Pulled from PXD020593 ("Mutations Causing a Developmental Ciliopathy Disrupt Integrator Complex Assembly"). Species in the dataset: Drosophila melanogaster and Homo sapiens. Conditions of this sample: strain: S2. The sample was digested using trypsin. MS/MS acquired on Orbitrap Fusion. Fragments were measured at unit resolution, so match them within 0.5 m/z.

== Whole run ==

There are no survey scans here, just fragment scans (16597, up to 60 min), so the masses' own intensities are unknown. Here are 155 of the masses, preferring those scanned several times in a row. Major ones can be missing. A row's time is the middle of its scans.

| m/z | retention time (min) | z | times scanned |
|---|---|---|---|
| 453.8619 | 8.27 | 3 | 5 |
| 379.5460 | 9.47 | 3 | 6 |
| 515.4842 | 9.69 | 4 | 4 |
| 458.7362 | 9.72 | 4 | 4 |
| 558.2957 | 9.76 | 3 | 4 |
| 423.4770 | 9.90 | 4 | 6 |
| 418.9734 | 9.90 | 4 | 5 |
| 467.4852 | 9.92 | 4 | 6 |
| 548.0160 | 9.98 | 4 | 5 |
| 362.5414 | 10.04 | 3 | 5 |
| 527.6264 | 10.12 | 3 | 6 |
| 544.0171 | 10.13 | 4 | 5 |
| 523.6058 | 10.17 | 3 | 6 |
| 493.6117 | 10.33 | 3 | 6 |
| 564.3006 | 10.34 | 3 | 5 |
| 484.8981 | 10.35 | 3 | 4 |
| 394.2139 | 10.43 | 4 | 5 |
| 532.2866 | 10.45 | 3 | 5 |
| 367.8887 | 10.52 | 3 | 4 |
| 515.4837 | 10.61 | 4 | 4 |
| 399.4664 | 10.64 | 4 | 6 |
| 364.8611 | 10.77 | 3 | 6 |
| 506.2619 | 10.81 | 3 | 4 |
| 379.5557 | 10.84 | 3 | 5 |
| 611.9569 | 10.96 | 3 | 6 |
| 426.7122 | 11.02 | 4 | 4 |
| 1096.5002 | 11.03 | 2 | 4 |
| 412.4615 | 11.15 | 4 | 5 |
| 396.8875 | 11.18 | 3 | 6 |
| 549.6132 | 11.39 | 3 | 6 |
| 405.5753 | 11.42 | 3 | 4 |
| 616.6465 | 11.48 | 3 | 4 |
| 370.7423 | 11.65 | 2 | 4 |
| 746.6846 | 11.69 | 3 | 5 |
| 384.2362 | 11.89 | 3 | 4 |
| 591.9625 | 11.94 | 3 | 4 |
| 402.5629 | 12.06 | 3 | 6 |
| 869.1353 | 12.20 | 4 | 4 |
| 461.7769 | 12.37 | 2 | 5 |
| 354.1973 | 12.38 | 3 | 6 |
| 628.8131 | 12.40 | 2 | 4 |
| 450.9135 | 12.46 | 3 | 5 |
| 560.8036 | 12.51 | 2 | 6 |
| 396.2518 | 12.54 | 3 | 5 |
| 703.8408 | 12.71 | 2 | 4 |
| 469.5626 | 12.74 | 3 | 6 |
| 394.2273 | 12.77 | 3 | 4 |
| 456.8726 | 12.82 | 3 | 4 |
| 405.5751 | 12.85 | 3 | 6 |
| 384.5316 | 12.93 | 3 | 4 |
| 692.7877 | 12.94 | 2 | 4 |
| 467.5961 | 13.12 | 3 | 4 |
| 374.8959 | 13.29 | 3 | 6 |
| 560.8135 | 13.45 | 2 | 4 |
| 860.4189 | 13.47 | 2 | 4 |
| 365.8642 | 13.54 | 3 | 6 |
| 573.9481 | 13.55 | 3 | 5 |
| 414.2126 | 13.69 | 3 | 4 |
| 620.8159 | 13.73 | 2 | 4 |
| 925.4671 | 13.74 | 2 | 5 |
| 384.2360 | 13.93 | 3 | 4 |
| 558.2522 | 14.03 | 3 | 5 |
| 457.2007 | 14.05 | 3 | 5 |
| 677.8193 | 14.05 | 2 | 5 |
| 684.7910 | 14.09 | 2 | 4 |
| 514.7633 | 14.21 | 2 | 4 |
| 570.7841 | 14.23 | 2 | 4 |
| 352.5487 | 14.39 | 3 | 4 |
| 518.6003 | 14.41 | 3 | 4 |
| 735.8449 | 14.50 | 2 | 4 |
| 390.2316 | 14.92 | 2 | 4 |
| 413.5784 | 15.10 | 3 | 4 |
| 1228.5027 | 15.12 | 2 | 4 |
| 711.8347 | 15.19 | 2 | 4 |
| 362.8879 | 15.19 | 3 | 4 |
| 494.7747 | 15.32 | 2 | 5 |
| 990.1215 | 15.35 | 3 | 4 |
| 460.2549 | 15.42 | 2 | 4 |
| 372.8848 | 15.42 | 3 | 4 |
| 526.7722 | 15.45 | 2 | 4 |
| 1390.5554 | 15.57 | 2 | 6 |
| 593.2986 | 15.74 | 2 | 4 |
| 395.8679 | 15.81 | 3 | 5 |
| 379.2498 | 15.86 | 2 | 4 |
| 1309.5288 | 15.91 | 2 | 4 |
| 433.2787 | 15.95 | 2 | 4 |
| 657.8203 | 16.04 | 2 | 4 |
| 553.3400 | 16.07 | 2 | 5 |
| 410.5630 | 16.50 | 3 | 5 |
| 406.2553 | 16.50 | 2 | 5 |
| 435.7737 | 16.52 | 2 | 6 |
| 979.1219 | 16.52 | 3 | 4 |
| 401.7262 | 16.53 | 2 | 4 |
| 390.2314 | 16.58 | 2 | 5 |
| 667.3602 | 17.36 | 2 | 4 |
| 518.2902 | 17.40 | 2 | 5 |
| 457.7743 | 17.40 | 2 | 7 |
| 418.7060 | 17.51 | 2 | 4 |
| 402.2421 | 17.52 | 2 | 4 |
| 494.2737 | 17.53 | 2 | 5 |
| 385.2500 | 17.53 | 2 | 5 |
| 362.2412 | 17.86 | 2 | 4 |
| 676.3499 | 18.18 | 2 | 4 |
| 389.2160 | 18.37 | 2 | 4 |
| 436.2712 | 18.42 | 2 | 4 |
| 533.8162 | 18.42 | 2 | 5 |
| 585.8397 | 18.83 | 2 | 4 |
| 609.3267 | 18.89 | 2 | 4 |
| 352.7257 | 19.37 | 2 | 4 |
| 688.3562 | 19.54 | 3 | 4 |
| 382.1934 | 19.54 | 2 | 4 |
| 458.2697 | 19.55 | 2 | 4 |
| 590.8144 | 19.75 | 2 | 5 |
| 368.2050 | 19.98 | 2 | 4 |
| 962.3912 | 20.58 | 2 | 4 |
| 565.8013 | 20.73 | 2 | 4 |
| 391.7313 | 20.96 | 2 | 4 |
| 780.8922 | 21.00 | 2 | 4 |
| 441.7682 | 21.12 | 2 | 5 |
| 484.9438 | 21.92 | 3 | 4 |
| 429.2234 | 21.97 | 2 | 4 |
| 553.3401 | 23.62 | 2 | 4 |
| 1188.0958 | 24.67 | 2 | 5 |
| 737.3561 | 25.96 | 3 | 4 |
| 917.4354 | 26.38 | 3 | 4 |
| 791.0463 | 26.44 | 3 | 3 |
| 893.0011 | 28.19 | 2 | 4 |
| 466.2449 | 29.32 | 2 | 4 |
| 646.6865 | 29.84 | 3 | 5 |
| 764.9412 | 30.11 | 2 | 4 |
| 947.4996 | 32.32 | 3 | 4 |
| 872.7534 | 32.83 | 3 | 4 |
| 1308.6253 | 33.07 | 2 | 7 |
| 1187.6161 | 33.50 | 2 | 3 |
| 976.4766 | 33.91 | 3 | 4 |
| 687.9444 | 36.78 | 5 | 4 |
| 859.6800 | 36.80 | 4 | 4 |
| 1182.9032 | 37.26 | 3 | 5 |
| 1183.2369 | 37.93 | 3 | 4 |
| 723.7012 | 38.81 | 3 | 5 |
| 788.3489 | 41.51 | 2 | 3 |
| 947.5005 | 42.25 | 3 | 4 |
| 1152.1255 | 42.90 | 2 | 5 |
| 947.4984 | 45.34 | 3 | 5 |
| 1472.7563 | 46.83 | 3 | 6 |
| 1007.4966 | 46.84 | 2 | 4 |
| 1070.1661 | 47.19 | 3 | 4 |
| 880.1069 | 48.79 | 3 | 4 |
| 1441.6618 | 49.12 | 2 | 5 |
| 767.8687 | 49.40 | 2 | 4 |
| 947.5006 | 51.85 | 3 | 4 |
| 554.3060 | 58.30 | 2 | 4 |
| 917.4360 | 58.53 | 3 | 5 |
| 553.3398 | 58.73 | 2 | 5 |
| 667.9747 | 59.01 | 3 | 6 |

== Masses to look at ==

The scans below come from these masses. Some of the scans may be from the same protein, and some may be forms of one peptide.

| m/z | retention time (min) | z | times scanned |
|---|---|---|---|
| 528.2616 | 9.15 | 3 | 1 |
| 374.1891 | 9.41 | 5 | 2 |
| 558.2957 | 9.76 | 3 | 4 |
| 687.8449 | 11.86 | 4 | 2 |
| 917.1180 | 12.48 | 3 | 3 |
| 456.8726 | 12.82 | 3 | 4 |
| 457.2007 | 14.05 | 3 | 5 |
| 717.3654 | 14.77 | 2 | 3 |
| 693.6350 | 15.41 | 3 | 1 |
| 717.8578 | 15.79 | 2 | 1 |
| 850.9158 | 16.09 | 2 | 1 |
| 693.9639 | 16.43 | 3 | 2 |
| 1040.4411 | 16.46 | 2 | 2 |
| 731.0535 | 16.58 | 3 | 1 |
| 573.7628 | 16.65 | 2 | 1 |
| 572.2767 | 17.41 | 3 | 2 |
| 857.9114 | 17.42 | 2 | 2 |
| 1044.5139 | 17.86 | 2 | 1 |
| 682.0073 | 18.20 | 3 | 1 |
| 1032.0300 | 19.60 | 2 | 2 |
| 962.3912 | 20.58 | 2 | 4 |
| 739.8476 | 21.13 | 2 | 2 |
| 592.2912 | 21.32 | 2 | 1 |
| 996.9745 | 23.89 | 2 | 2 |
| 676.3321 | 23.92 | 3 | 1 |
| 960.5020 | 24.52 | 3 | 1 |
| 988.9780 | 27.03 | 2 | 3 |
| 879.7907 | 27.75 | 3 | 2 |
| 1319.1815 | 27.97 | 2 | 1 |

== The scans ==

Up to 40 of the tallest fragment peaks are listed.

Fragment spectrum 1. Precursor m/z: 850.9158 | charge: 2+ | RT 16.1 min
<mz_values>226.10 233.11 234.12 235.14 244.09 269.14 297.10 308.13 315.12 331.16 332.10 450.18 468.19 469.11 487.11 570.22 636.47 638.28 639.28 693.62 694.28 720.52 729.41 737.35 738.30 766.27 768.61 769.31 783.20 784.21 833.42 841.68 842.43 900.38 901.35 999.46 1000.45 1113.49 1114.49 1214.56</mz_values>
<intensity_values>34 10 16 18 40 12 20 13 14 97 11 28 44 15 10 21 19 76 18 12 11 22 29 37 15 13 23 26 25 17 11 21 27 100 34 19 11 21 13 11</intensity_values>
Plausible peptides: no reliable match

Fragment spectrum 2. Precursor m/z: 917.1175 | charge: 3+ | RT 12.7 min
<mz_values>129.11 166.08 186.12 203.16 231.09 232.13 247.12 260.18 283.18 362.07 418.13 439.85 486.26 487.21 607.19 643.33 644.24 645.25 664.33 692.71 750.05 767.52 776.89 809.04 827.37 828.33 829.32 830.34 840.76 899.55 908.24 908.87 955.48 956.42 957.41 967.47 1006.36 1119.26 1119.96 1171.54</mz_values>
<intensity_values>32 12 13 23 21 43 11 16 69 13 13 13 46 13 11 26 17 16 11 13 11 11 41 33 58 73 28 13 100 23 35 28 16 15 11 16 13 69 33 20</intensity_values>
Plausible peptides:
  TEPGKPGAVDSSAPAGGN(deam)QNNNAKPEIK [20%]
  TEPGKPGAVDSSAPAGGNQNNN(deam)AKPEIK [20%]
  TEPGKPGAVDSSAPAGGNQN(deam)NNAKPEIK [20%]
  TEPGKPGAVDSSAPAGGNQNN(deam)NAKPEIK [20%]
  other [20%]
Protein: F-box-like/WD repeat-containing protein ebi (ebi, Q95RJ9), if the peptide is right
Interpreted peaks for the first candidate: 840.76 = y26^3, 1119.26 = y23^2, 486.26 = y4, 776.89 = y15^2, 129.11 = y1-H2O, 203.16 = a2, 899.55 = y18^2, 231.09 = b2, 260.18 = y2, 487.21 = y4 iso1, 1006.36 = y20^2, 664.33 = y12^2

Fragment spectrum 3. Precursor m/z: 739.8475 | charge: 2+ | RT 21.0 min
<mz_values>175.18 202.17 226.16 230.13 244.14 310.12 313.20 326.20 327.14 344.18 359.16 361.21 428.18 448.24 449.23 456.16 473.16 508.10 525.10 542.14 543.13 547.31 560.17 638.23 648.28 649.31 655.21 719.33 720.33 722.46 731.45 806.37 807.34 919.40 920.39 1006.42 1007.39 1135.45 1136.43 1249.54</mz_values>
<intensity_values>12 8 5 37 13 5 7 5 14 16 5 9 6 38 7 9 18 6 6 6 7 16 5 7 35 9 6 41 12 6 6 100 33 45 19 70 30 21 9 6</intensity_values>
Plausible peptides:
  NDNESLSATVSWR [99%]
Protein: Eukaryotic initiation factor 4B (eIF4B, Q7PLL3)
Interpreted peaks: 806.37 = y7, 1006.42 = y9, 919.40 = y8, 719.33 = y6, 448.24 = y3, 230.13 = b2, 648.28 = y5, 807.34 = y7 iso1, 1007.39 = y9 iso1, 1135.45 = y10, 920.39 = y8 iso1, 473.16 = b4, 547.31 = y4, 344.18 = b3, 327.14 = b3-NH3, 175.18 = y1, 720.33 = y6 iso1, 1136.43 = y10 iso1, 649.31 = y5 iso1, 456.16 = b4-NH3, 361.21 = y2, 202.17 = a2, 543.13 = b5-NH3, 449.23 = y3 iso1, 1249.54 = y11, 542.14 = b5-H2O, 655.21 = b6-H2O, 326.20 = b3-H2O, 560.17 = b5

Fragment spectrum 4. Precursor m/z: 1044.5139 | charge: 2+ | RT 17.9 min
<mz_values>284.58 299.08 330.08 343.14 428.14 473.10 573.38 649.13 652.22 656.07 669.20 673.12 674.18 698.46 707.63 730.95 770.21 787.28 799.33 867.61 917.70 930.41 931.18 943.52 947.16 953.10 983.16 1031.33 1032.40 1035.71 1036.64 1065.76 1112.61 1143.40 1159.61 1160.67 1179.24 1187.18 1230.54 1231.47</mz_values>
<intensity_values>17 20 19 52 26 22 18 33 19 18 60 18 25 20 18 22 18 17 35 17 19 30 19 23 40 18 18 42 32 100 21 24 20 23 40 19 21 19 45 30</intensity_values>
Plausible peptides:
  QSTEVELAAQTSSSPAGTPAR [90%]
Protein: MIP15309p (kuk-RB, D3DML4)
Interpreted peaks: 1035.71 = parent-H2O^2, 669.20 = y7, 343.14 = y3, 1230.54 = y13, 1031.33 = y11, 1159.61 = y12, 1032.40 = y11 iso1, 930.41 = y10, 1231.47 = y13 iso1, 428.14 = b4-H2O, 674.18 = b6, 299.08 = b3-H2O, 1160.67 = y12 iso1, 652.22 = y7-NH3, 656.07 = b6-H2O, 770.21 = b7-NH3, 787.28 = b7

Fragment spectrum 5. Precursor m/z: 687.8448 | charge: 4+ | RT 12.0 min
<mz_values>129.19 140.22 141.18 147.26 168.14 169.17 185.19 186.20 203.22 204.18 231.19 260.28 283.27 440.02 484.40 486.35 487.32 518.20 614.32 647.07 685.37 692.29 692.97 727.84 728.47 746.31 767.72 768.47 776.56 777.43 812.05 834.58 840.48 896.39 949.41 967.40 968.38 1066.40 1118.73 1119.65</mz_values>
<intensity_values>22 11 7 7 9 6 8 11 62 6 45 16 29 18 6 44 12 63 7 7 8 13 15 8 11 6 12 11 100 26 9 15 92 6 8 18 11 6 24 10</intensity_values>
Plausible peptides:
  TEPGKPGAVDSSAPAGGNQNNNAKPEIK [90%]
Protein: F-box-like/WD repeat-containing protein ebi (ebi, Q95RJ9)
Interpreted peaks: 776.56 = y15^2, 840.48 = y26^3, 518.20 = y15^3, 203.22 = a2, 231.19 = b2, 486.35 = y4, 1118.73 = y23^2, 129.19 = y1-H2O, 260.28 = y2, 692.29 = y13^2, 767.72 = y15-H2O^2, 487.32 = y4 iso1, 812.05 = y16^2, 727.84 = y14^2, 685.37 = y6, 147.26 = y1, 614.32 = y5, 746.31 = y23^3

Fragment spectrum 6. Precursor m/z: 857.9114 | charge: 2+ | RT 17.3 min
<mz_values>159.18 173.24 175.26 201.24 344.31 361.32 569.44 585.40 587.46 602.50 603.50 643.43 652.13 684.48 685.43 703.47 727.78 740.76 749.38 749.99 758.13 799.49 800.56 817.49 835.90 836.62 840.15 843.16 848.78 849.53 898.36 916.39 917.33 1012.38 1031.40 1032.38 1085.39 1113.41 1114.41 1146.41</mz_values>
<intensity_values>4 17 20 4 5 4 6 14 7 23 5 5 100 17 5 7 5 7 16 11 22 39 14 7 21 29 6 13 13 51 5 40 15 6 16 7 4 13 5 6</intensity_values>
Plausible peptides:
  SLPDRDDVNTPGSWR [99%]
Protein: Eukaryotic initiation factor 4B (eIF4B, Q7PLL3)
Interpreted peaks: 652.13 = y11^2, 916.39 = y8, 799.49 = b7, 602.50 = y5, 758.13 = y13^2, 175.26 = y1, 684.48 = b6, 173.24 = a2, 1031.40 = y9, 917.33 = y8 iso1, 585.40 = y5-NH3, 800.56 = b7 iso1, 848.78 = parent-H2O^2, 817.49 = y7, 1032.38 = y9 iso1, 703.47 = y6, 569.44 = b5, 603.50 = y5 iso1, 344.31 = y2-NH3, 159.18 = immonium W, 361.32 = y2, 201.24 = b2

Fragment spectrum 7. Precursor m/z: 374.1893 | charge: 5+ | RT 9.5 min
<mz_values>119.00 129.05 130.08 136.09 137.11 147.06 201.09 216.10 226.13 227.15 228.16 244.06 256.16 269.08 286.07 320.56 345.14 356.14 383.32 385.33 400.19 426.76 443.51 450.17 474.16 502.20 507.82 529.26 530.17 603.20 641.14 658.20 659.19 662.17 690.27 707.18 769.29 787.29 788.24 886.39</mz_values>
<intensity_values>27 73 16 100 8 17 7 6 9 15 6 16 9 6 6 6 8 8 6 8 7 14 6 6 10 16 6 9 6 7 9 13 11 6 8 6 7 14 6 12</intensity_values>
Plausible peptides:
  YSREETSKVEEERPK [99%]
Protein: Eukaryotic initiation factor 4B (eIF4B, Q7PLL3)
Interpreted peaks: 136.09 = immonium Y, 129.05 = y1-H2O, 147.06 = y1, 244.06 = y2, 227.15 = y2-NH3, 787.29 = y6, 658.20 = y5, 886.39 = y7, 529.26 = y4, 226.13 = y2-H2O, 769.29 = y6-H2O, 400.19 = y3, 507.82 = y8^2, 443.51 = y7^2, 788.24 = y6 iso1

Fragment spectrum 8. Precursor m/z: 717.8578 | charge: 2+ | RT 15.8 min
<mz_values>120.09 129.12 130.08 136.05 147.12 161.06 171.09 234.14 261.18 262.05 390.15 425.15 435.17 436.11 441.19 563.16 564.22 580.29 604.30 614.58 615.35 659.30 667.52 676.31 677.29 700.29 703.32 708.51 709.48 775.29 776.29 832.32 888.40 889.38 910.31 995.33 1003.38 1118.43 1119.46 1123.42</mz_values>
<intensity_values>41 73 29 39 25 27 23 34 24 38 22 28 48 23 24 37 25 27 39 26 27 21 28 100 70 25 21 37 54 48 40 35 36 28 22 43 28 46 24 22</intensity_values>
Plausible peptides:
  TSQN(deam)DLVLQSSNK [75%]
  TSQNDLVLQ(deam)SSNK [15%]
  TSQNDLVLQSSN(deam)K [5%]
Protein: Eukaryotic initiation factor 4B (eIF4B, Q7PLL3)
Interpreted peaks for the first candidate: 676.31 = y6, 775.29 = y7, 435.17 = y4, 1118.43 = y10, 563.16 = y5, 708.51 = parent-H2O^2, 888.40 = y8, 667.52 = y12^2, 1003.38 = y9, 161.06 = a2, 147.12 = y1, 1119.46 = y10 iso1, 261.18 = y2, 171.09 = b2-H2O, 659.30 = y6-NH3

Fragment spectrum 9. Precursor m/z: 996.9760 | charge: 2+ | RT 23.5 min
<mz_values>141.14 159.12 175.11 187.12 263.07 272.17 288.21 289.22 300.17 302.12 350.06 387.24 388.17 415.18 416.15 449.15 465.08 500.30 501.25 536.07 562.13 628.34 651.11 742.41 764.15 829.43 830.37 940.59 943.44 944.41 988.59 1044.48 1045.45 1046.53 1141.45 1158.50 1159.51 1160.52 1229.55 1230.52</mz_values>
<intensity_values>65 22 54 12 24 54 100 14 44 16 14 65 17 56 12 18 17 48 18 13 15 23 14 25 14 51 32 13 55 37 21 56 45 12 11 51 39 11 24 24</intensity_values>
Plausible peptides:
  IWDM(ox)SDANTNSNQLVLR [99%]
Protein: F-box-like/WD repeat-containing protein ebi (ebi, Q95RJ9)
Interpreted peaks: 288.21 = y2, 387.24 = y3, 1044.48 = y9, 415.18 = b3, 943.44 = y8, 175.11 = y1, 272.17 = a2, 829.43 = y7, 1158.50 = y10, 500.30 = y4, 1045.45 = y9 iso1, 300.17 = b2, 1159.51 = y10 iso1, 944.41 = y8 iso1, 830.37 = y7 iso1, 742.41 = y6, 1229.55 = y11, 628.34 = y5, 159.12 = immonium W, 501.25 = y4 iso1, 388.17 = y3 iso1, 562.13 = b4, 764.15 = b6, 940.59 = y16^2, 416.15 = b3 iso1, 1141.45 = y10-NH3

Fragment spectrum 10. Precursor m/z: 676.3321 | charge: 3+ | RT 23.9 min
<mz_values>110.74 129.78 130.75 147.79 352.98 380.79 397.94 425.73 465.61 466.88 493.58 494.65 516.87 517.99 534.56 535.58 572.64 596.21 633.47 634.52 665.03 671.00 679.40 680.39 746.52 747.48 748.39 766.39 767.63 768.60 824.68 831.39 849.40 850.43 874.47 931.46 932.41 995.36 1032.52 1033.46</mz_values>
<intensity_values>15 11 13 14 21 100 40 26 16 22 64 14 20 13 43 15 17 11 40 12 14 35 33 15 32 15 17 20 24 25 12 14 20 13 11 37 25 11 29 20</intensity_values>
Plausible peptides:
  C(pyrocam)VHIWSTQTGQLVHSYK [70%]
  other [30%]
Protein: F-box-like/WD repeat-containing protein ebi (ebi, Q95RJ9), if the peptide is right
Interpreted peaks: 493.58 = b4, 534.56 = y4, 633.47 = y5, 931.46 = y8, 679.40 = b5, 746.52 = y6, 1032.52 = y9, 932.41 = y8 iso1, 766.39 = b6, 849.40 = b7-H2O, 516.87 = y9^2, 1033.46 = y9 iso1, 748.39 = b6-H2O, 535.58 = y4 iso1, 680.39 = b5 iso1, 494.65 = b4 iso1, 850.43 = b7-H2O iso1, 634.52 = y5 iso1, 824.68 = y14^2, 995.36 = b8, 874.47 = y7

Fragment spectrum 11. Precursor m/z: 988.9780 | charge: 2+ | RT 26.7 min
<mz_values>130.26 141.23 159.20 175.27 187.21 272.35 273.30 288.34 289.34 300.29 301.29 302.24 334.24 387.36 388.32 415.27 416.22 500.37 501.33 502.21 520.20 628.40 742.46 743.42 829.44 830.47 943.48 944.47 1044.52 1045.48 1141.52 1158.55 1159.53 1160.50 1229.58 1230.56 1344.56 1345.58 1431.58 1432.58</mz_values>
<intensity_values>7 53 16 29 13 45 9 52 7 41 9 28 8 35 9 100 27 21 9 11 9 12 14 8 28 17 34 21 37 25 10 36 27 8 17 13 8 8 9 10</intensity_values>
Compared with scan 9, this peptide measures about 16.00 Da lighter. Recurring here: that scan's y4, y5, y6, y7, y8, y9, y10 and y11.
Plausible peptides:
  IWDMSDANTNSNQLVLR [99%]
Protein: F-box-like/WD repeat-containing protein ebi (ebi, Q95RJ9)
Interpreted peaks: 415.27 = b3, 288.34 = y2, 272.35 = a2, 300.29 = b2, 1044.52 = y9, 1158.55 = y10, 387.36 = y3, 943.48 = y8, 175.27 = y1, 829.44 = y7, 1159.53 = y10 iso1, 416.22 = b3 iso1, 1045.48 = y9 iso1, 500.37 = y4, 944.47 = y8 iso1, 1229.58 = y11, 830.47 = y7 iso1, 159.20 = immonium W, 742.46 = y6, 1230.56 = y11 iso1, 628.40 = y5, 1141.52 = y10-NH3, 1432.58 = y13 iso1, 1431.58 = y13, 388.32 = y3 iso1, 501.33 = y4 iso1, 1344.56 = y12, 1345.58 = y12 iso1, 743.42 = y6 iso1

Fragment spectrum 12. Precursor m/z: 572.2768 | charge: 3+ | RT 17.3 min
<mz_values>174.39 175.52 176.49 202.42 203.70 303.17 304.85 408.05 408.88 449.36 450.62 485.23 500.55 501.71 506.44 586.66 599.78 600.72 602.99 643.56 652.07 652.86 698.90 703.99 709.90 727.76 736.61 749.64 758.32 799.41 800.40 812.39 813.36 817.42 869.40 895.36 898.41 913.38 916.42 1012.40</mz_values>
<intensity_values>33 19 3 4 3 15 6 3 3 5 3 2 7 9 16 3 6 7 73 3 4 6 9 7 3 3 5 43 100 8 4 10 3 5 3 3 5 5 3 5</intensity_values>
The same neutral mass as scan 6, at another charge and at about the same time. Shared peaks include scan 6's b7, y7, y8, y11^2 and y13^2.
Plausible peptides:
  SLPDRDDVNTPGSWR [90%]
Protein: Eukaryotic initiation factor 4B (eIF4B, Q7PLL3)
Interpreted peaks: 758.32 = y13^2, 506.44 = b9^2, 799.41 = b7, 1012.40 = b9, 817.42 = y7, 898.41 = b8, 652.07 = y11^2, 916.42 = y8

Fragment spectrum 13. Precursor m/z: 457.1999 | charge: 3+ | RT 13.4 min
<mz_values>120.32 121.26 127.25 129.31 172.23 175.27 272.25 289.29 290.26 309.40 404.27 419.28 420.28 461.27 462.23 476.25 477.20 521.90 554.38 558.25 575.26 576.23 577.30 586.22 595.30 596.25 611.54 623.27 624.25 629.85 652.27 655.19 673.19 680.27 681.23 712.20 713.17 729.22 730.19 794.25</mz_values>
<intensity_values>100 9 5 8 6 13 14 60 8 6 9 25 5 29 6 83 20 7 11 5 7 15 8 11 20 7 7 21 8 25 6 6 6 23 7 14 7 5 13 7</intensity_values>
Plausible peptides:
  RFDGFGNN(deam)GDNR [85%]
  other [15%]
Protein: Eukaryotic initiation factor 4B (eIF4B, Q7PLL3)
Interpreted peaks: 120.32 = immonium F, 476.25 = b4 or y9^2, 289.29 = y2, 461.27 = y4, 419.28 = b3, 680.27 = b6, 623.27 = b5, 595.30 = a5, 576.23 = y5, 272.25 = y2-NH3, 175.27 = y1, 404.27 = y3, 624.25 = b5 iso1, 129.31 = a1, 681.23 = b6 iso1, 794.25 = b7, 462.23 = y4 iso1, 420.28 = b3 iso1, 558.25 = y5-H2O

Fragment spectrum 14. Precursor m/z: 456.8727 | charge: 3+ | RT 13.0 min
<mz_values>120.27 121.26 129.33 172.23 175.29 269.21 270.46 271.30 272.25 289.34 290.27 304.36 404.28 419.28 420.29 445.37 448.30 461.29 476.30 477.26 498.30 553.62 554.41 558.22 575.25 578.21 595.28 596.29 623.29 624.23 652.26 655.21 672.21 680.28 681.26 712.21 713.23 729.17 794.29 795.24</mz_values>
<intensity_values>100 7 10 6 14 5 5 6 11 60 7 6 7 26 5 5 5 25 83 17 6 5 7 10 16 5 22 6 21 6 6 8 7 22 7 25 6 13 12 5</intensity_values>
Against scan 13, this peptide measures about 0.98 Da lighter. Recurring here: scan 13's b3, b5, b6, b7, y1, y2, y3 and y4.
Plausible peptides:
  RFDGFGNNGDNR [99%]
Protein: Eukaryotic initiation factor 4B (eIF4B, Q7PLL3)
Interpreted peaks: 120.27 = immonium F, 476.30 = b4, 289.34 = y2, 419.28 = b3, 461.29 = y4, 680.28 = b6, 595.28 = a5, 623.29 = b5, 477.26 = b4 iso1, 575.25 = y5, 175.29 = y1, 794.29 = b7, 272.25 = y2-NH3, 129.33 = a1, 558.22 = y5-NH3, 404.28 = y3, 681.26 = b6 iso1, 271.30 = y2-H2O, 624.23 = b5 iso1, 304.36 = b2, 420.29 = b3 iso1, 795.24 = b7 iso1

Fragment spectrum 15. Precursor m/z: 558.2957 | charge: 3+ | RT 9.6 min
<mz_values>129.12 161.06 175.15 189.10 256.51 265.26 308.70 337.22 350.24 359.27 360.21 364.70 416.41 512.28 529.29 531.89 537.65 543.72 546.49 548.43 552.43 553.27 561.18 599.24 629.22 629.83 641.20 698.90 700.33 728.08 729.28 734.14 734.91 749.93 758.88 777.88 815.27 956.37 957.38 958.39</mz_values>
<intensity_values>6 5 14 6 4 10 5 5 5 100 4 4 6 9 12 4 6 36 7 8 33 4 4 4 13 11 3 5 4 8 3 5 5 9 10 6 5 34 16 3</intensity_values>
Plausible peptides:
  TSARPQSIDTSPTRR [99%]
Protein: Eukaryotic initiation factor 4B (eIF4B, Q7PLL3)
Interpreted peaks: 359.27 = y6^2, 956.37 = b9, 552.43 = parent-H2O^3, 957.38 = b9 iso1, 175.15 = y1, 629.22 = y11^2, 529.29 = y4, 265.26 = y4^2, 512.28 = y4-NH3, 749.93 = b14^2, 416.41 = b4, 189.10 = b2, 161.06 = a2, 308.70 = y5^2, 599.24 = y5-NH3, 364.70 = b7^2, 641.20 = b6

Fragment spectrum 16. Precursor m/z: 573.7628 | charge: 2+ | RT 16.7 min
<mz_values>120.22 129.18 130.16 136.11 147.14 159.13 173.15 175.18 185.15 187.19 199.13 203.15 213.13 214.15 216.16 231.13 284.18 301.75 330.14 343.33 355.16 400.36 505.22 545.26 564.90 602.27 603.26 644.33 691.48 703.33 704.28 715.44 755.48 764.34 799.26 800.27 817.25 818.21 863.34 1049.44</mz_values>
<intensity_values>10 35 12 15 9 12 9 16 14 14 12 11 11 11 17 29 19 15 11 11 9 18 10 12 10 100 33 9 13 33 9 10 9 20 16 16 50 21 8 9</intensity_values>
Against scan 6, the neutral mass is about 568.30 Da lighter. Shared peaks include scan 6's y1, y5, y6 and y7. Moved by the same mass: scan 6's b7 to 231.13 (b2 here).
Plausible peptides:
  DDVNTPGSWR [99%]
Protein: Eukaryotic initiation factor 4B (eIF4B, Q7PLL3)
Interpreted peaks: 602.27 = y5, 817.25 = y7, 703.33 = y6, 603.26 = y5 iso1, 231.13 = b2, 818.21 = y7 iso1, 400.36 = y7-H2O^2, 175.18 = y1, 301.75 = y5^2, 159.13 = immonium W, 545.26 = b5, 330.14 = b3, 213.13 = b2-H2O, 343.33 = y6-H2O^2 or y2-H2O, 203.15 = a2, 564.90 = parent-H2O^2, 505.22 = y4, 704.28 = y6 iso1

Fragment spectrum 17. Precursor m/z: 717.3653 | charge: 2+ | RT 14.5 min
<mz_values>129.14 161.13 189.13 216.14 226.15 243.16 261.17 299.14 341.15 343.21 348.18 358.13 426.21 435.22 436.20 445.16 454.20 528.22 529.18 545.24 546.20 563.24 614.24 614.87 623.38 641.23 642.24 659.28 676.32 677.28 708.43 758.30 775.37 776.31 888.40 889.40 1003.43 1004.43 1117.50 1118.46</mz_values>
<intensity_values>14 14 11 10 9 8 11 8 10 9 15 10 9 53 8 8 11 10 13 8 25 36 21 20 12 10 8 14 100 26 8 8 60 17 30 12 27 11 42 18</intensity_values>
Plausible peptides:
  TSQNDLVLQSSNK [99%]
Protein: Eukaryotic initiation factor 4B (eIF4B, Q7PLL3)
Interpreted peaks: 676.32 = y6, 775.37 = y7, 435.22 = y4, 1117.50 = y10, 563.24 = y5, 888.40 = y8, 1003.43 = y9, 677.28 = y6 iso1, 546.20 = b5, 1118.46 = y10 iso1, 776.31 = y7 iso1, 348.18 = y3, 161.13 = a2, 129.14 = y1-H2O, 659.28 = b6, 529.18 = b5-NH3, 889.40 = y8 iso1, 623.38 = y11^2, 189.13 = b2, 261.17 = y2, 1004.43 = y9 iso1, 641.23 = b6-H2O, 528.22 = b5-H2O, 243.16 = y2-H2O, 545.24 = y5-H2O, 299.14 = b3-H2O, 758.30 = b7, 436.20 = y4 iso1, 708.43 = parent-H2O^2

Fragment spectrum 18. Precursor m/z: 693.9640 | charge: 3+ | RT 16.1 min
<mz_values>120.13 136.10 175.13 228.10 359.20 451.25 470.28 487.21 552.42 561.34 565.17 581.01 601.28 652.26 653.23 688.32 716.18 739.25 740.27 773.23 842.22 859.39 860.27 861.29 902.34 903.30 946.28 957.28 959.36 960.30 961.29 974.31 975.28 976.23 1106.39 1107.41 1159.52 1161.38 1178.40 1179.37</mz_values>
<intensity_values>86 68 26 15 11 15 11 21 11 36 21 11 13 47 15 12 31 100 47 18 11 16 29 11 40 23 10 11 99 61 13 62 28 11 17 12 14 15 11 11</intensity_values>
Plausible peptides:
  RDSQNN(deam)GSNFGYSSNFER [98%]
Protein: Eukaryotic initiation factor 4B (eIF4B, Q7PLL3)
Interpreted peaks: 739.25 = y6, 959.36 = y8, 120.13 = immonium F, 136.10 = immonium Y, 974.31 = b9, 960.30 = y8 iso1, 652.26 = y5, 902.34 = y7, 561.34 = b10^2, 716.18 = b6, 860.27 = b8, 975.28 = b9 iso1, 175.13 = y1, 903.30 = y7 iso1, 487.21 = b4, 565.17 = y4, 773.23 = b7, 1106.39 = y9, 1161.38 = b11-NH3, 451.25 = y3, 653.23 = y5 iso1, 601.28 = b5, 1107.41 = y9 iso1, 957.28 = b9-NH3, 1178.40 = b11, 842.22 = b8-H2O

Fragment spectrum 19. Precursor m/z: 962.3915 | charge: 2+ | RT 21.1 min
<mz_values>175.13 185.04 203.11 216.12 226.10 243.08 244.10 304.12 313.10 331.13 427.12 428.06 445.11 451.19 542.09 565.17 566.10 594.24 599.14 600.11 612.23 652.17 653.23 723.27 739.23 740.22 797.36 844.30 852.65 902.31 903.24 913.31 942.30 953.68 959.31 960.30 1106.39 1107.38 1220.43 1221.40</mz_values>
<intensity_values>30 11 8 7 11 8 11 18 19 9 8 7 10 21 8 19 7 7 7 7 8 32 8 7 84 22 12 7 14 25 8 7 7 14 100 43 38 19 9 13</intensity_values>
Compared with scan 18, this peptide measures about 156.10 Da lighter. The peaks in common include that scan's y1, y3, y4, y5, y6, y7, y8 and y9. Moved by the same mass: that scan's b4 to 331.13 (b3 here), b5 to 445.11 (b4 here).
Plausible peptides:
  DSQNN(deam)GSNFGYSSNFER [50%]
  DSQNNGSN(deam)FGYSSNFER [30%]
  DSQNNGSNFGYSSN(deam)FER [10%]
Protein: Eukaryotic initiation factor 4B (eIF4B, Q7PLL3)
Interpreted peaks for the first candidate: 959.31 = y8, 739.23 = y6, 960.30 = y8 iso1, 1106.39 = y9, 652.17 = y5, 175.13 = y1, 902.31 = y7, 740.22 = y6 iso1, 451.19 = y3, 313.10 = b3-H2O, 1107.38 = y9 iso1, 565.17 = y4, 304.12 = y2, 797.36 = y14^2, 185.04 = b2-H2O, 445.11 = b4, 331.13 = b3, 1220.43 = y10, 653.23 = y5 iso1, 203.11 = b2, 903.24 = y7 iso1, 542.09 = b5-H2O, 427.12 = b4-H2O, 599.14 = b6-H2O, 942.30 = y8-NH3, 566.10 = y4 iso1

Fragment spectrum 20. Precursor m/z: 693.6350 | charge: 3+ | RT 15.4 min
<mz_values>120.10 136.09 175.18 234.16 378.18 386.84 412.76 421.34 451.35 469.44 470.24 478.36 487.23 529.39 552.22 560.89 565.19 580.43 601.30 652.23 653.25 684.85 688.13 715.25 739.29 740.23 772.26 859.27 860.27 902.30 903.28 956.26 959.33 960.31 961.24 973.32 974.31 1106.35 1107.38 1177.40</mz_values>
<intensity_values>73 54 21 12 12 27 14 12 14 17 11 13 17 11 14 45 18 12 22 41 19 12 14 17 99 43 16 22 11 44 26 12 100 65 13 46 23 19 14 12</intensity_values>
Against scan 18, this peptide measures about 0.99 Da lighter. The peaks in common include that scan's b10^2, y1, y4, y5, y6, y7, y8 and y9.
Plausible peptides:
  RDSQNNGSNFGYSSNFER [99%]
Protein: Eukaryotic initiation factor 4B (eIF4B, Q7PLL3)
Interpreted peaks: 959.33 = y8, 739.29 = y6, 120.10 = immonium F, 960.31 = y8 iso1, 136.09 = immonium Y, 973.32 = b9, 560.89 = b10^2, 902.30 = y7, 740.23 = y6 iso1, 652.23 = y5, 386.84 = b7^2, 903.28 = y7 iso1, 974.31 = b9 iso1, 859.27 = b8, 601.30 = b5, 175.18 = y1, 1106.35 = y9, 653.25 = y5 iso1, 565.19 = y4, 487.23 = b4 or b9^2, 715.25 = b6, 772.26 = b7, 552.22 = b10-NH3^2 or b10-H2O^2, 1107.38 = y9 iso1, 478.36 = b9-H2O^2, 1177.40 = b11, 860.27 = b8 iso1

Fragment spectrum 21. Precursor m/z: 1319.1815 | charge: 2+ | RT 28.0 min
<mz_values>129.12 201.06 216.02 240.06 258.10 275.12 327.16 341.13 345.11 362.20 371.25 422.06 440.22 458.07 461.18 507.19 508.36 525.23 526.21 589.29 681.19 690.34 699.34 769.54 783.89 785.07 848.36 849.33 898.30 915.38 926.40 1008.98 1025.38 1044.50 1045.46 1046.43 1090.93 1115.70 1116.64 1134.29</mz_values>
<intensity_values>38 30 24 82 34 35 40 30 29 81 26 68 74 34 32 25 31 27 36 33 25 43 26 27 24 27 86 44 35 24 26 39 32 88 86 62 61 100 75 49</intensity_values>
Plausible peptides:
  GTVISLQSFLC(cam)NSDAPVGTTQVSKK [99%]
Protein: Eukaryotic initiation factor 4B (eIF4B, Q7PLL3)
Interpreted peaks: 1115.70 = y11, 1044.50 = y10, 848.36 = y8, 240.06 = b3-H2O, 362.20 = y3, 1116.64 = y11 iso1, 440.22 = b5-H2O, 1090.93 = y20^2, 1134.29 = y21^2, 849.33 = y8 iso1, 690.34 = y6, 275.12 = y2, 458.07 = b5, 258.10 = b3, 589.29 = y5, 461.18 = y4, 345.11 = y3-NH3, 371.25 = b4, 926.40 = y17^2, 699.34 = b7, 681.19 = b7-H2O, 915.38 = b9-H2O

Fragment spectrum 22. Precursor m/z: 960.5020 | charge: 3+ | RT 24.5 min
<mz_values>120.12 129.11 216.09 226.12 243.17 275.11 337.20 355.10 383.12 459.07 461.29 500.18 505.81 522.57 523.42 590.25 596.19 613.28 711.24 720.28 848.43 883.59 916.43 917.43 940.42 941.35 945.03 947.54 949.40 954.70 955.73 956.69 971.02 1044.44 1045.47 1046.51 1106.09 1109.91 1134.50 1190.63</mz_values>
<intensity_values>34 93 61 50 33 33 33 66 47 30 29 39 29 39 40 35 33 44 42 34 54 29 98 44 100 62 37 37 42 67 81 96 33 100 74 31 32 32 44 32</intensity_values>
Compared with scan 21, the neutral mass is about 242.14 Da heavier. Shared peaks include that scan's y2, y4, y8, y10 and y21^2. Shifted by that mass: that scan's b3 to 500.18 (b5 here), b4 to 613.28 (b6 here).
Plausible peptides:
  NKGTVISLQSFLC(cam)NSDAPVGTTQVSKK [90%]
Protein: Eukaryotic initiation factor 4B (eIF4B, Q7PLL3)
Interpreted peaks: 1044.44 = y10, 129.11 = y1-H2O, 1045.47 = y10 iso1, 954.70 = parent-H2O^3, 848.43 = y8, 613.28 = b6, 1134.50 = y21^2, 500.18 = b5, 947.54 = y9, 120.12 = immonium F, 275.11 = y2, 243.17 = b2, 1190.63 = y22^2, 505.81 = b10-H2O^2, 461.29 = y4

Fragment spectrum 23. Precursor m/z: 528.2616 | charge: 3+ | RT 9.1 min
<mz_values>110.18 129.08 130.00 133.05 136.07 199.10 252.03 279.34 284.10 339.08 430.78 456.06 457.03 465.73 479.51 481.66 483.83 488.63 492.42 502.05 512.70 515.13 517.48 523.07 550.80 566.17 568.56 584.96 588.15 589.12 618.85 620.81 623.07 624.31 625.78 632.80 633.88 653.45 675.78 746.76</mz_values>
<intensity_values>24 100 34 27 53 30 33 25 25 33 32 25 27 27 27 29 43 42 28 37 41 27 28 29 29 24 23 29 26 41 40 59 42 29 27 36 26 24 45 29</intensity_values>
Plausible peptides:
  TNQDYKESDKINK [85%]
  other [15%]
Protein: Eukaryotic initiation factor 4B (eIF4B, Q7PLL3)
Interpreted peaks: 129.08 = y1-H2O, 620.81 = y10^2, 136.07 = immonium Y, 483.83 = b8^2, 502.05 = y4, 199.10 = b2-NH3, 481.66 = y8^2

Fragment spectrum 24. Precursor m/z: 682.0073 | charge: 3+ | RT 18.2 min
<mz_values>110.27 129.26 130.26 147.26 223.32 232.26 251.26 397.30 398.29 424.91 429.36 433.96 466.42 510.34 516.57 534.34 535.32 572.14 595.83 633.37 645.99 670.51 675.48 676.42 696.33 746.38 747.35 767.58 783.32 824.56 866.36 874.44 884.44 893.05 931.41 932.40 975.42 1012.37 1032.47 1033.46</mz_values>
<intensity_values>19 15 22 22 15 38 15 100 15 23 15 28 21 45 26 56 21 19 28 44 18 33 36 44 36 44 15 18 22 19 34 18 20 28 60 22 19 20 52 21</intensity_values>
Plausible peptides:
  C(cam)VHIWSTQTGQLVHSYK [99%]
Protein: F-box-like/WD repeat-containing protein ebi (ebi, Q95RJ9)
Interpreted peaks: 397.30 = y3, 931.41 = y8, 534.34 = y4, 1032.47 = y9, 510.34 = b4, 633.37 = y5, 746.38 = y6, 676.42 = parent-H2O^3, 232.26 = a2, 696.33 = b5, 866.36 = b7-H2O, 595.83 = y15^3, 893.05 = y15^2, 783.32 = b6, 932.40 = y8 iso1, 147.26 = y1, 1033.46 = y9 iso1, 466.42 = y8^2, 535.32 = y4 iso1, 884.44 = b7, 1012.37 = b8, 824.56 = y14^2 or b14^2, 110.27 = immonium H, 874.44 = y7, 398.29 = y3 iso1, 129.26 = y1-H2O, 747.35 = y6 iso1

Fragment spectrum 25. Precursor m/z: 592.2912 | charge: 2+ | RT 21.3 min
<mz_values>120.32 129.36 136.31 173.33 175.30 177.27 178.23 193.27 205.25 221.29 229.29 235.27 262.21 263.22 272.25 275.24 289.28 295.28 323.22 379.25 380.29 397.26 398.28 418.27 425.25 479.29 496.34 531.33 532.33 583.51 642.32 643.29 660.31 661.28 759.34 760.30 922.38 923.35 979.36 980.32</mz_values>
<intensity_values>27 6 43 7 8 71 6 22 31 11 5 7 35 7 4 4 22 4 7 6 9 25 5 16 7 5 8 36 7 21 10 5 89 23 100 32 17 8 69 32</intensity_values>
Plausible peptides:
  GFGYVELENR [99%]
Protein: Eukaryotic initiation factor 4B (eIF4B, Q7PLL3)
Interpreted peaks: 759.34 = y6, 660.31 = y5, 177.27 = a2, 979.36 = y8, 136.31 = immonium Y, 531.33 = y4, 262.21 = b3, 980.32 = y8 iso1, 760.30 = y6 iso1, 205.25 = b2, 120.32 = immonium F, 397.26 = a4, 661.28 = y5 iso1, 289.28 = y2, 583.51 = parent-H2O^2, 922.38 = y7, 418.27 = y3, 642.32 = y5-H2O, 380.29 = y6^2, 923.35 = y7 iso1, 496.34 = a5, 175.30 = y1, 425.25 = b4, 532.33 = y4 iso1, 272.25 = y2-NH3

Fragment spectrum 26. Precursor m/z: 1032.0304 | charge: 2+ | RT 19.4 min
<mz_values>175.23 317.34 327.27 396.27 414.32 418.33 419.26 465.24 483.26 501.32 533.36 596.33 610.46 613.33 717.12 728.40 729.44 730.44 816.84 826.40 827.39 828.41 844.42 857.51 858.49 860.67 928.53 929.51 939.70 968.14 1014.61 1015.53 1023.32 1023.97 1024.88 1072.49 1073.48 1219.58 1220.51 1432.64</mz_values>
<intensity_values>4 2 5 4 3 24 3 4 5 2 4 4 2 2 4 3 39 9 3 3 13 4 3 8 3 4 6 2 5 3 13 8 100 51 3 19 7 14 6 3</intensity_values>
Plausible peptides:
  QGGTSSLNVFGSAKPVDTAAR [99%]
Protein: Eukaryotic initiation factor 4B (eIF4B, Q7PLL3)
Interpreted peaks: 1023.32 = parent-H2O^2, 1023.97 = parent-NH3^2, 729.44 = y7, 418.33 = y4, 1072.49 = y11, 1219.58 = y12, 827.39 = b9-NH3, 730.44 = y7 iso1, 857.51 = y8, 1073.48 = y11 iso1, 1220.51 = y12 iso1, 928.53 = y9, 327.27 = b4-NH3, 939.70 = y19^2, 860.67 = y17^2, 533.36 = y5, 175.23 = y1, 828.41 = b9-NH3 iso1, 728.40 = b8-NH3, 826.40 = b9-H2O, 968.14 = y20^2, 1432.64 = y14, 419.26 = y4 iso1, 414.32 = b5-NH3, 858.49 = y8 iso1, 844.42 = b9, 613.33 = b7-H2O, 610.46 = y12^2, 317.34 = y3, 929.51 = y9 iso1, 501.32 = b6-NH3

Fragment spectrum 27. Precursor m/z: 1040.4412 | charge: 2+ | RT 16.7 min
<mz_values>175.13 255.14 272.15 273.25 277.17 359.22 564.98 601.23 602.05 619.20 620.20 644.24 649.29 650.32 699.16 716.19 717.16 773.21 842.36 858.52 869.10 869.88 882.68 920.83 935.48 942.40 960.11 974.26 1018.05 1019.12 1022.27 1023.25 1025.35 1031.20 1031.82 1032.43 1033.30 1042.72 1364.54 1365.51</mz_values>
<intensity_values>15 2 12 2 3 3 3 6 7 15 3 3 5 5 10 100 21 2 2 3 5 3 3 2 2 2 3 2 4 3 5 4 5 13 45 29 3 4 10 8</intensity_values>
Same neutral mass as scan 18, in a different charge state. Shared peaks include scan 18's b5, b6, b7, b9 and y1.
Plausible peptides:
  RDSQNN(deam)GSNFGYSSNFER [90%]
Protein: Eukaryotic initiation factor 4B (eIF4B, Q7PLL3)
Interpreted peaks: 716.19 = b6, 1031.82 = parent-H2O^2, 717.16 = b6 iso1, 175.13 = y1, 272.15 = b2, 1364.54 = y12, 699.16 = b6-NH3, 1365.51 = y12 iso1, 601.23 = b5, 359.22 = b3, 942.40 = y8-NH3, 842.36 = b8-H2O, 773.21 = b7, 974.26 = b9, 255.14 = b2-NH3

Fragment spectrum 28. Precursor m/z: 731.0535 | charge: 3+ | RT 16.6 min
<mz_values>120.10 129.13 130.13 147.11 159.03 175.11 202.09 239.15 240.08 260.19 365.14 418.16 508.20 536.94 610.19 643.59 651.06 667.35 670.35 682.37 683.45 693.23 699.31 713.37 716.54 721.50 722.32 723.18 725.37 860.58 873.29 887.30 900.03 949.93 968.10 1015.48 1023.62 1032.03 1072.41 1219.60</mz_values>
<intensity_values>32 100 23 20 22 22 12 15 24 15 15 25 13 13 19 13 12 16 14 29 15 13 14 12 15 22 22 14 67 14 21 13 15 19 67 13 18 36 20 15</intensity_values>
Compared with scan 26, the neutral mass is about 128.09 Da heavier. The peaks in common include scan 26's y1, y4, y11, y12, y12^2, y17^2 and y20^2.
Plausible peptides:
  KQGGTSSLNVFGSAKPVDTAAR [99%]
Protein: Eukaryotic initiation factor 4B (eIF4B, Q7PLL3)
Interpreted peaks: 129.13 = b2^2, 968.10 = y20^2, 725.37 = parent-H2O^3, 1032.03 = y21^2, 120.10 = immonium F, 418.16 = y4, 240.08 = b2-NH3, 175.11 = y1, 159.03 = y3^2, 873.29 = b9, 1072.41 = y11, 610.19 = y12^2, 239.15 = b2-H2O, 365.14 = y7^2, 1219.60 = y12, 860.58 = y17^2, 536.94 = y11^2, 887.30 = b18^2, 1015.48 = y10, 508.20 = y10^2

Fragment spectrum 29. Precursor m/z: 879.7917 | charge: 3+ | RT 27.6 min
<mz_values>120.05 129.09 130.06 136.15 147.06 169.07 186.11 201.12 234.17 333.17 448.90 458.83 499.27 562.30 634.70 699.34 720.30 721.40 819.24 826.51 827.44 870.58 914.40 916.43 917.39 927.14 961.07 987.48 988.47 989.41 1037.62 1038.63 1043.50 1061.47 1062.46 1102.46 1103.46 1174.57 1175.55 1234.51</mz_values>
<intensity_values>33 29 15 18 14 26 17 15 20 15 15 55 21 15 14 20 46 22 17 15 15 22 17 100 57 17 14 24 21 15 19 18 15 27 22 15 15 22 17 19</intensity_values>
Plausible peptides:
  KGTVISLQSFLC(cam)NSDAPVGTTQVSK [99%]
Protein: Eukaryotic initiation factor 4B (eIF4B, Q7PLL3)
Interpreted peaks: 916.43 = y9, 917.39 = y9 iso1, 458.83 = y9^2, 720.30 = y7, 120.05 = immonium F, 129.09 = y1-H2O, 169.07 = b2-NH3, 987.48 = y10, 721.40 = y7 iso1, 1174.57 = b11, 499.27 = b5, 699.34 = b7, 234.17 = y2, 1175.55 = b11 iso1, 186.11 = b2, 819.24 = y8, 914.40 = b9, 1102.46 = y11, 333.17 = y3, 1043.50 = b10-H2O, 562.30 = y5, 147.06 = y1, 961.07 = y18-H2O^2

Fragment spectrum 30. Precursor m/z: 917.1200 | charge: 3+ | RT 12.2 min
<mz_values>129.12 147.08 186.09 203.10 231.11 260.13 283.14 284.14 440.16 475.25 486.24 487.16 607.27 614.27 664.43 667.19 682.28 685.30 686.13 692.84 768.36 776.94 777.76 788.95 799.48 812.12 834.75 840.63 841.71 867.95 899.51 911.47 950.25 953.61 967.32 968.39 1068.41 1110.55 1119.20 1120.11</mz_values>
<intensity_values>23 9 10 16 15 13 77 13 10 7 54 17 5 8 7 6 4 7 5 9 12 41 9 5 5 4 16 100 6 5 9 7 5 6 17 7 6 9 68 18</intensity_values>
Plausible peptides:
  TEPGKPGAVDSSAPAGGNQNN(deam)NAKPEIK [35%]
  TEPGKPGAVDSSAPAGGN(deam)QNNNAKPEIK [25%]
  TEPGKPGAVDSSAPAGGNQN(deam)NNAKPEIK [20%]
  TEPGKPGAVDSSAPAGGNQNNN(deam)AKPEIK [10%]
Protein: F-box-like/WD repeat-containing protein ebi (ebi, Q95RJ9)
Interpreted peaks for the first candidate: 840.63 = y26^3, 1119.20 = y23^2, 486.24 = y4, 776.94 = y15^2, 129.12 = y1-H2O, 967.32 = b21-H2O^2 or b21-NH3^2, 487.16 = y4 iso1, 203.10 = a2, 231.11 = b2, 260.13 = y2, 768.36 = y15-NH3^2 or y15-H2O^2, 899.51 = y18^2, 147.08 = y1, 692.84 = y13^2, 614.27 = y5, 664.43 = y12^2, 685.30 = y6, 667.19 = b7, 1068.41 = b23^2, 799.48 = y7

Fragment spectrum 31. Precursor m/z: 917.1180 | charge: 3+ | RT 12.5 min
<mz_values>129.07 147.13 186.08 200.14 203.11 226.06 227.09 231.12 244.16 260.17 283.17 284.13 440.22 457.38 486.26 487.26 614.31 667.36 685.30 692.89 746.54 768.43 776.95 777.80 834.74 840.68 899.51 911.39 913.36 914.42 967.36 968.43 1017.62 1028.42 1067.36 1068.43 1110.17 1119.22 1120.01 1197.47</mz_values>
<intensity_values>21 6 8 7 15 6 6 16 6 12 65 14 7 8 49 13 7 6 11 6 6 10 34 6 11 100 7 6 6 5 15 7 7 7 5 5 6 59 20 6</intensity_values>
Plausible peptides:
  TEPGKPGAVDSSAPAGGNQN(deam)NNAKPEIK [35%]
  TEPGKPGAVDSSAPAGGNQNNN(deam)AKPEIK [30%]
  TEPGKPGAVDSSAPAGGNQNN(deam)NAKPEIK [15%]
  TEPGKPGAVDSSAPAGGN(deam)QNNNAKPEIK [5%]
  other [15%]
Protein: F-box-like/WD repeat-containing protein ebi (ebi, Q95RJ9)
Interpreted peaks for the first candidate: 840.68 = y26^3, 1119.22 = y23^2, 486.26 = y4, 776.95 = y15^2, 129.07 = y1-H2O, 231.12 = b2, 967.36 = b21-NH3^2 or b21-H2O^2, 203.11 = a2, 487.26 = y4 iso1, 260.17 = y2, 834.74 = y26-H2O^3 or y26-NH3^3, 685.30 = y6, 457.38 = y8^2, 1028.42 = y9, 899.51 = y18^2, 614.31 = y5, 692.89 = y13^2, 1110.17 = y23-H2O^2, 911.39 = parent-H2O^3, 913.36 = y8, 147.13 = y1, 1197.47 = b13, 746.54 = y23^3

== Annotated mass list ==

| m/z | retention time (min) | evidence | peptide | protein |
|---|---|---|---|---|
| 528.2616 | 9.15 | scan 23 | TNQDYKESDKINK | eIF4B |
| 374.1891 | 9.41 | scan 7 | YSREETSKVEEERPK | eIF4B |
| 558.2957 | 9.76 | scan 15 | TSARPQSIDTSPTRR | eIF4B |
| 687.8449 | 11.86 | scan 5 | TEPGKPGAVDSSAPAGGNQNNNAKPEIK | ebi |
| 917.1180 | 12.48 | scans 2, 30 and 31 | TEPGKPGAVDSSAPAGGNQNN(deam)NAKPEIK (site uncertain) | ebi |
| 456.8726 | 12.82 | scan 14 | RFDGFGNNGDNR | eIF4B |
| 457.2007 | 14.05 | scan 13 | RFDGFGNN(deam)GDNR | eIF4B |
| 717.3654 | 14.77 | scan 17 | TSQNDLVLQSSNK | eIF4B |
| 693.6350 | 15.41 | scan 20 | RDSQNNGSNFGYSSNFER | eIF4B |
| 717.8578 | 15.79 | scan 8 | TSQN(deam)DLVLQSSNK (site uncertain) | eIF4B |
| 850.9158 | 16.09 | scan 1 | unlabelled | - |
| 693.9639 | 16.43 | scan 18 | RDSQNN(deam)GSNFGYSSNFER | eIF4B |
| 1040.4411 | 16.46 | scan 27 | RDSQNN(deam)GSNFGYSSNFER | eIF4B |
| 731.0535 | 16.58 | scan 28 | KQGGTSSLNVFGSAKPVDTAAR | eIF4B |
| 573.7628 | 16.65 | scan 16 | DDVNTPGSWR | eIF4B |
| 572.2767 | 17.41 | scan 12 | SLPDRDDVNTPGSWR | eIF4B |
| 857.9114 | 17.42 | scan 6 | SLPDRDDVNTPGSWR | eIF4B |
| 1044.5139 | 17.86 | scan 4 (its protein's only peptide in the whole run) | QSTEVELAAQTSSSPAGTPAR | kuk-RB (rests on one peptide) |
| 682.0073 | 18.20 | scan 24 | C(cam)VHIWSTQTGQLVHSYK | ebi |
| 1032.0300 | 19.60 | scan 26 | QGGTSSLNVFGSAKPVDTAAR | eIF4B |
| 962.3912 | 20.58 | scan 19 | DSQNN(deam)GSNFGYSSNFER (site uncertain) | eIF4B |
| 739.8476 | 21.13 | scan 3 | NDNESLSATVSWR | eIF4B |
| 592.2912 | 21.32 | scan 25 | GFGYVELENR | eIF4B |
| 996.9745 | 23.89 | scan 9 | IWDM(ox)SDANTNSNQLVLR | ebi |
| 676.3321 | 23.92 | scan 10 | C(pyrocam)VHIWSTQTGQLVHSYK (uncertain) | ebi, if the peptide is right |
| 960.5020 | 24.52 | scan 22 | NKGTVISLQSFLC(cam)NSDAPVGTTQVSKK | eIF4B |
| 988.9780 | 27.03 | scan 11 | IWDMSDANTNSNQLVLR | ebi |
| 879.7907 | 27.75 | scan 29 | KGTVISLQSFLC(cam)NSDAPVGTTQVSK | eIF4B |
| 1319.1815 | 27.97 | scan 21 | GTVISLQSFLC(cam)NSDAPVGTTQVSKK | eIF4B |

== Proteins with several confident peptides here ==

- Scans 3, 6, 7, 8, 12, 13, 14, 15, 16, 17, 18, 19, 20, 21, 22, 23, 25, 26, 27, 28 and 29: 16 peptides of Eukaryotic initiation factor 4B (eIF4B, Q7PLL3). These scans cover residues 11-37, 122-131, 169-180, 187-204, 212-241, 261-275, 305-326, 361-386 and 437-449 of its 459 residues.
- Scans 5, 9, 11, 24, 30 and 31: 3 peptides of F-box-like/WD repeat-containing protein ebi (ebi, Q95RJ9). These scans cover residues 98-125, 381-397 and 650-666 of its 700 residues. Scans 2 and 10 may belong here too.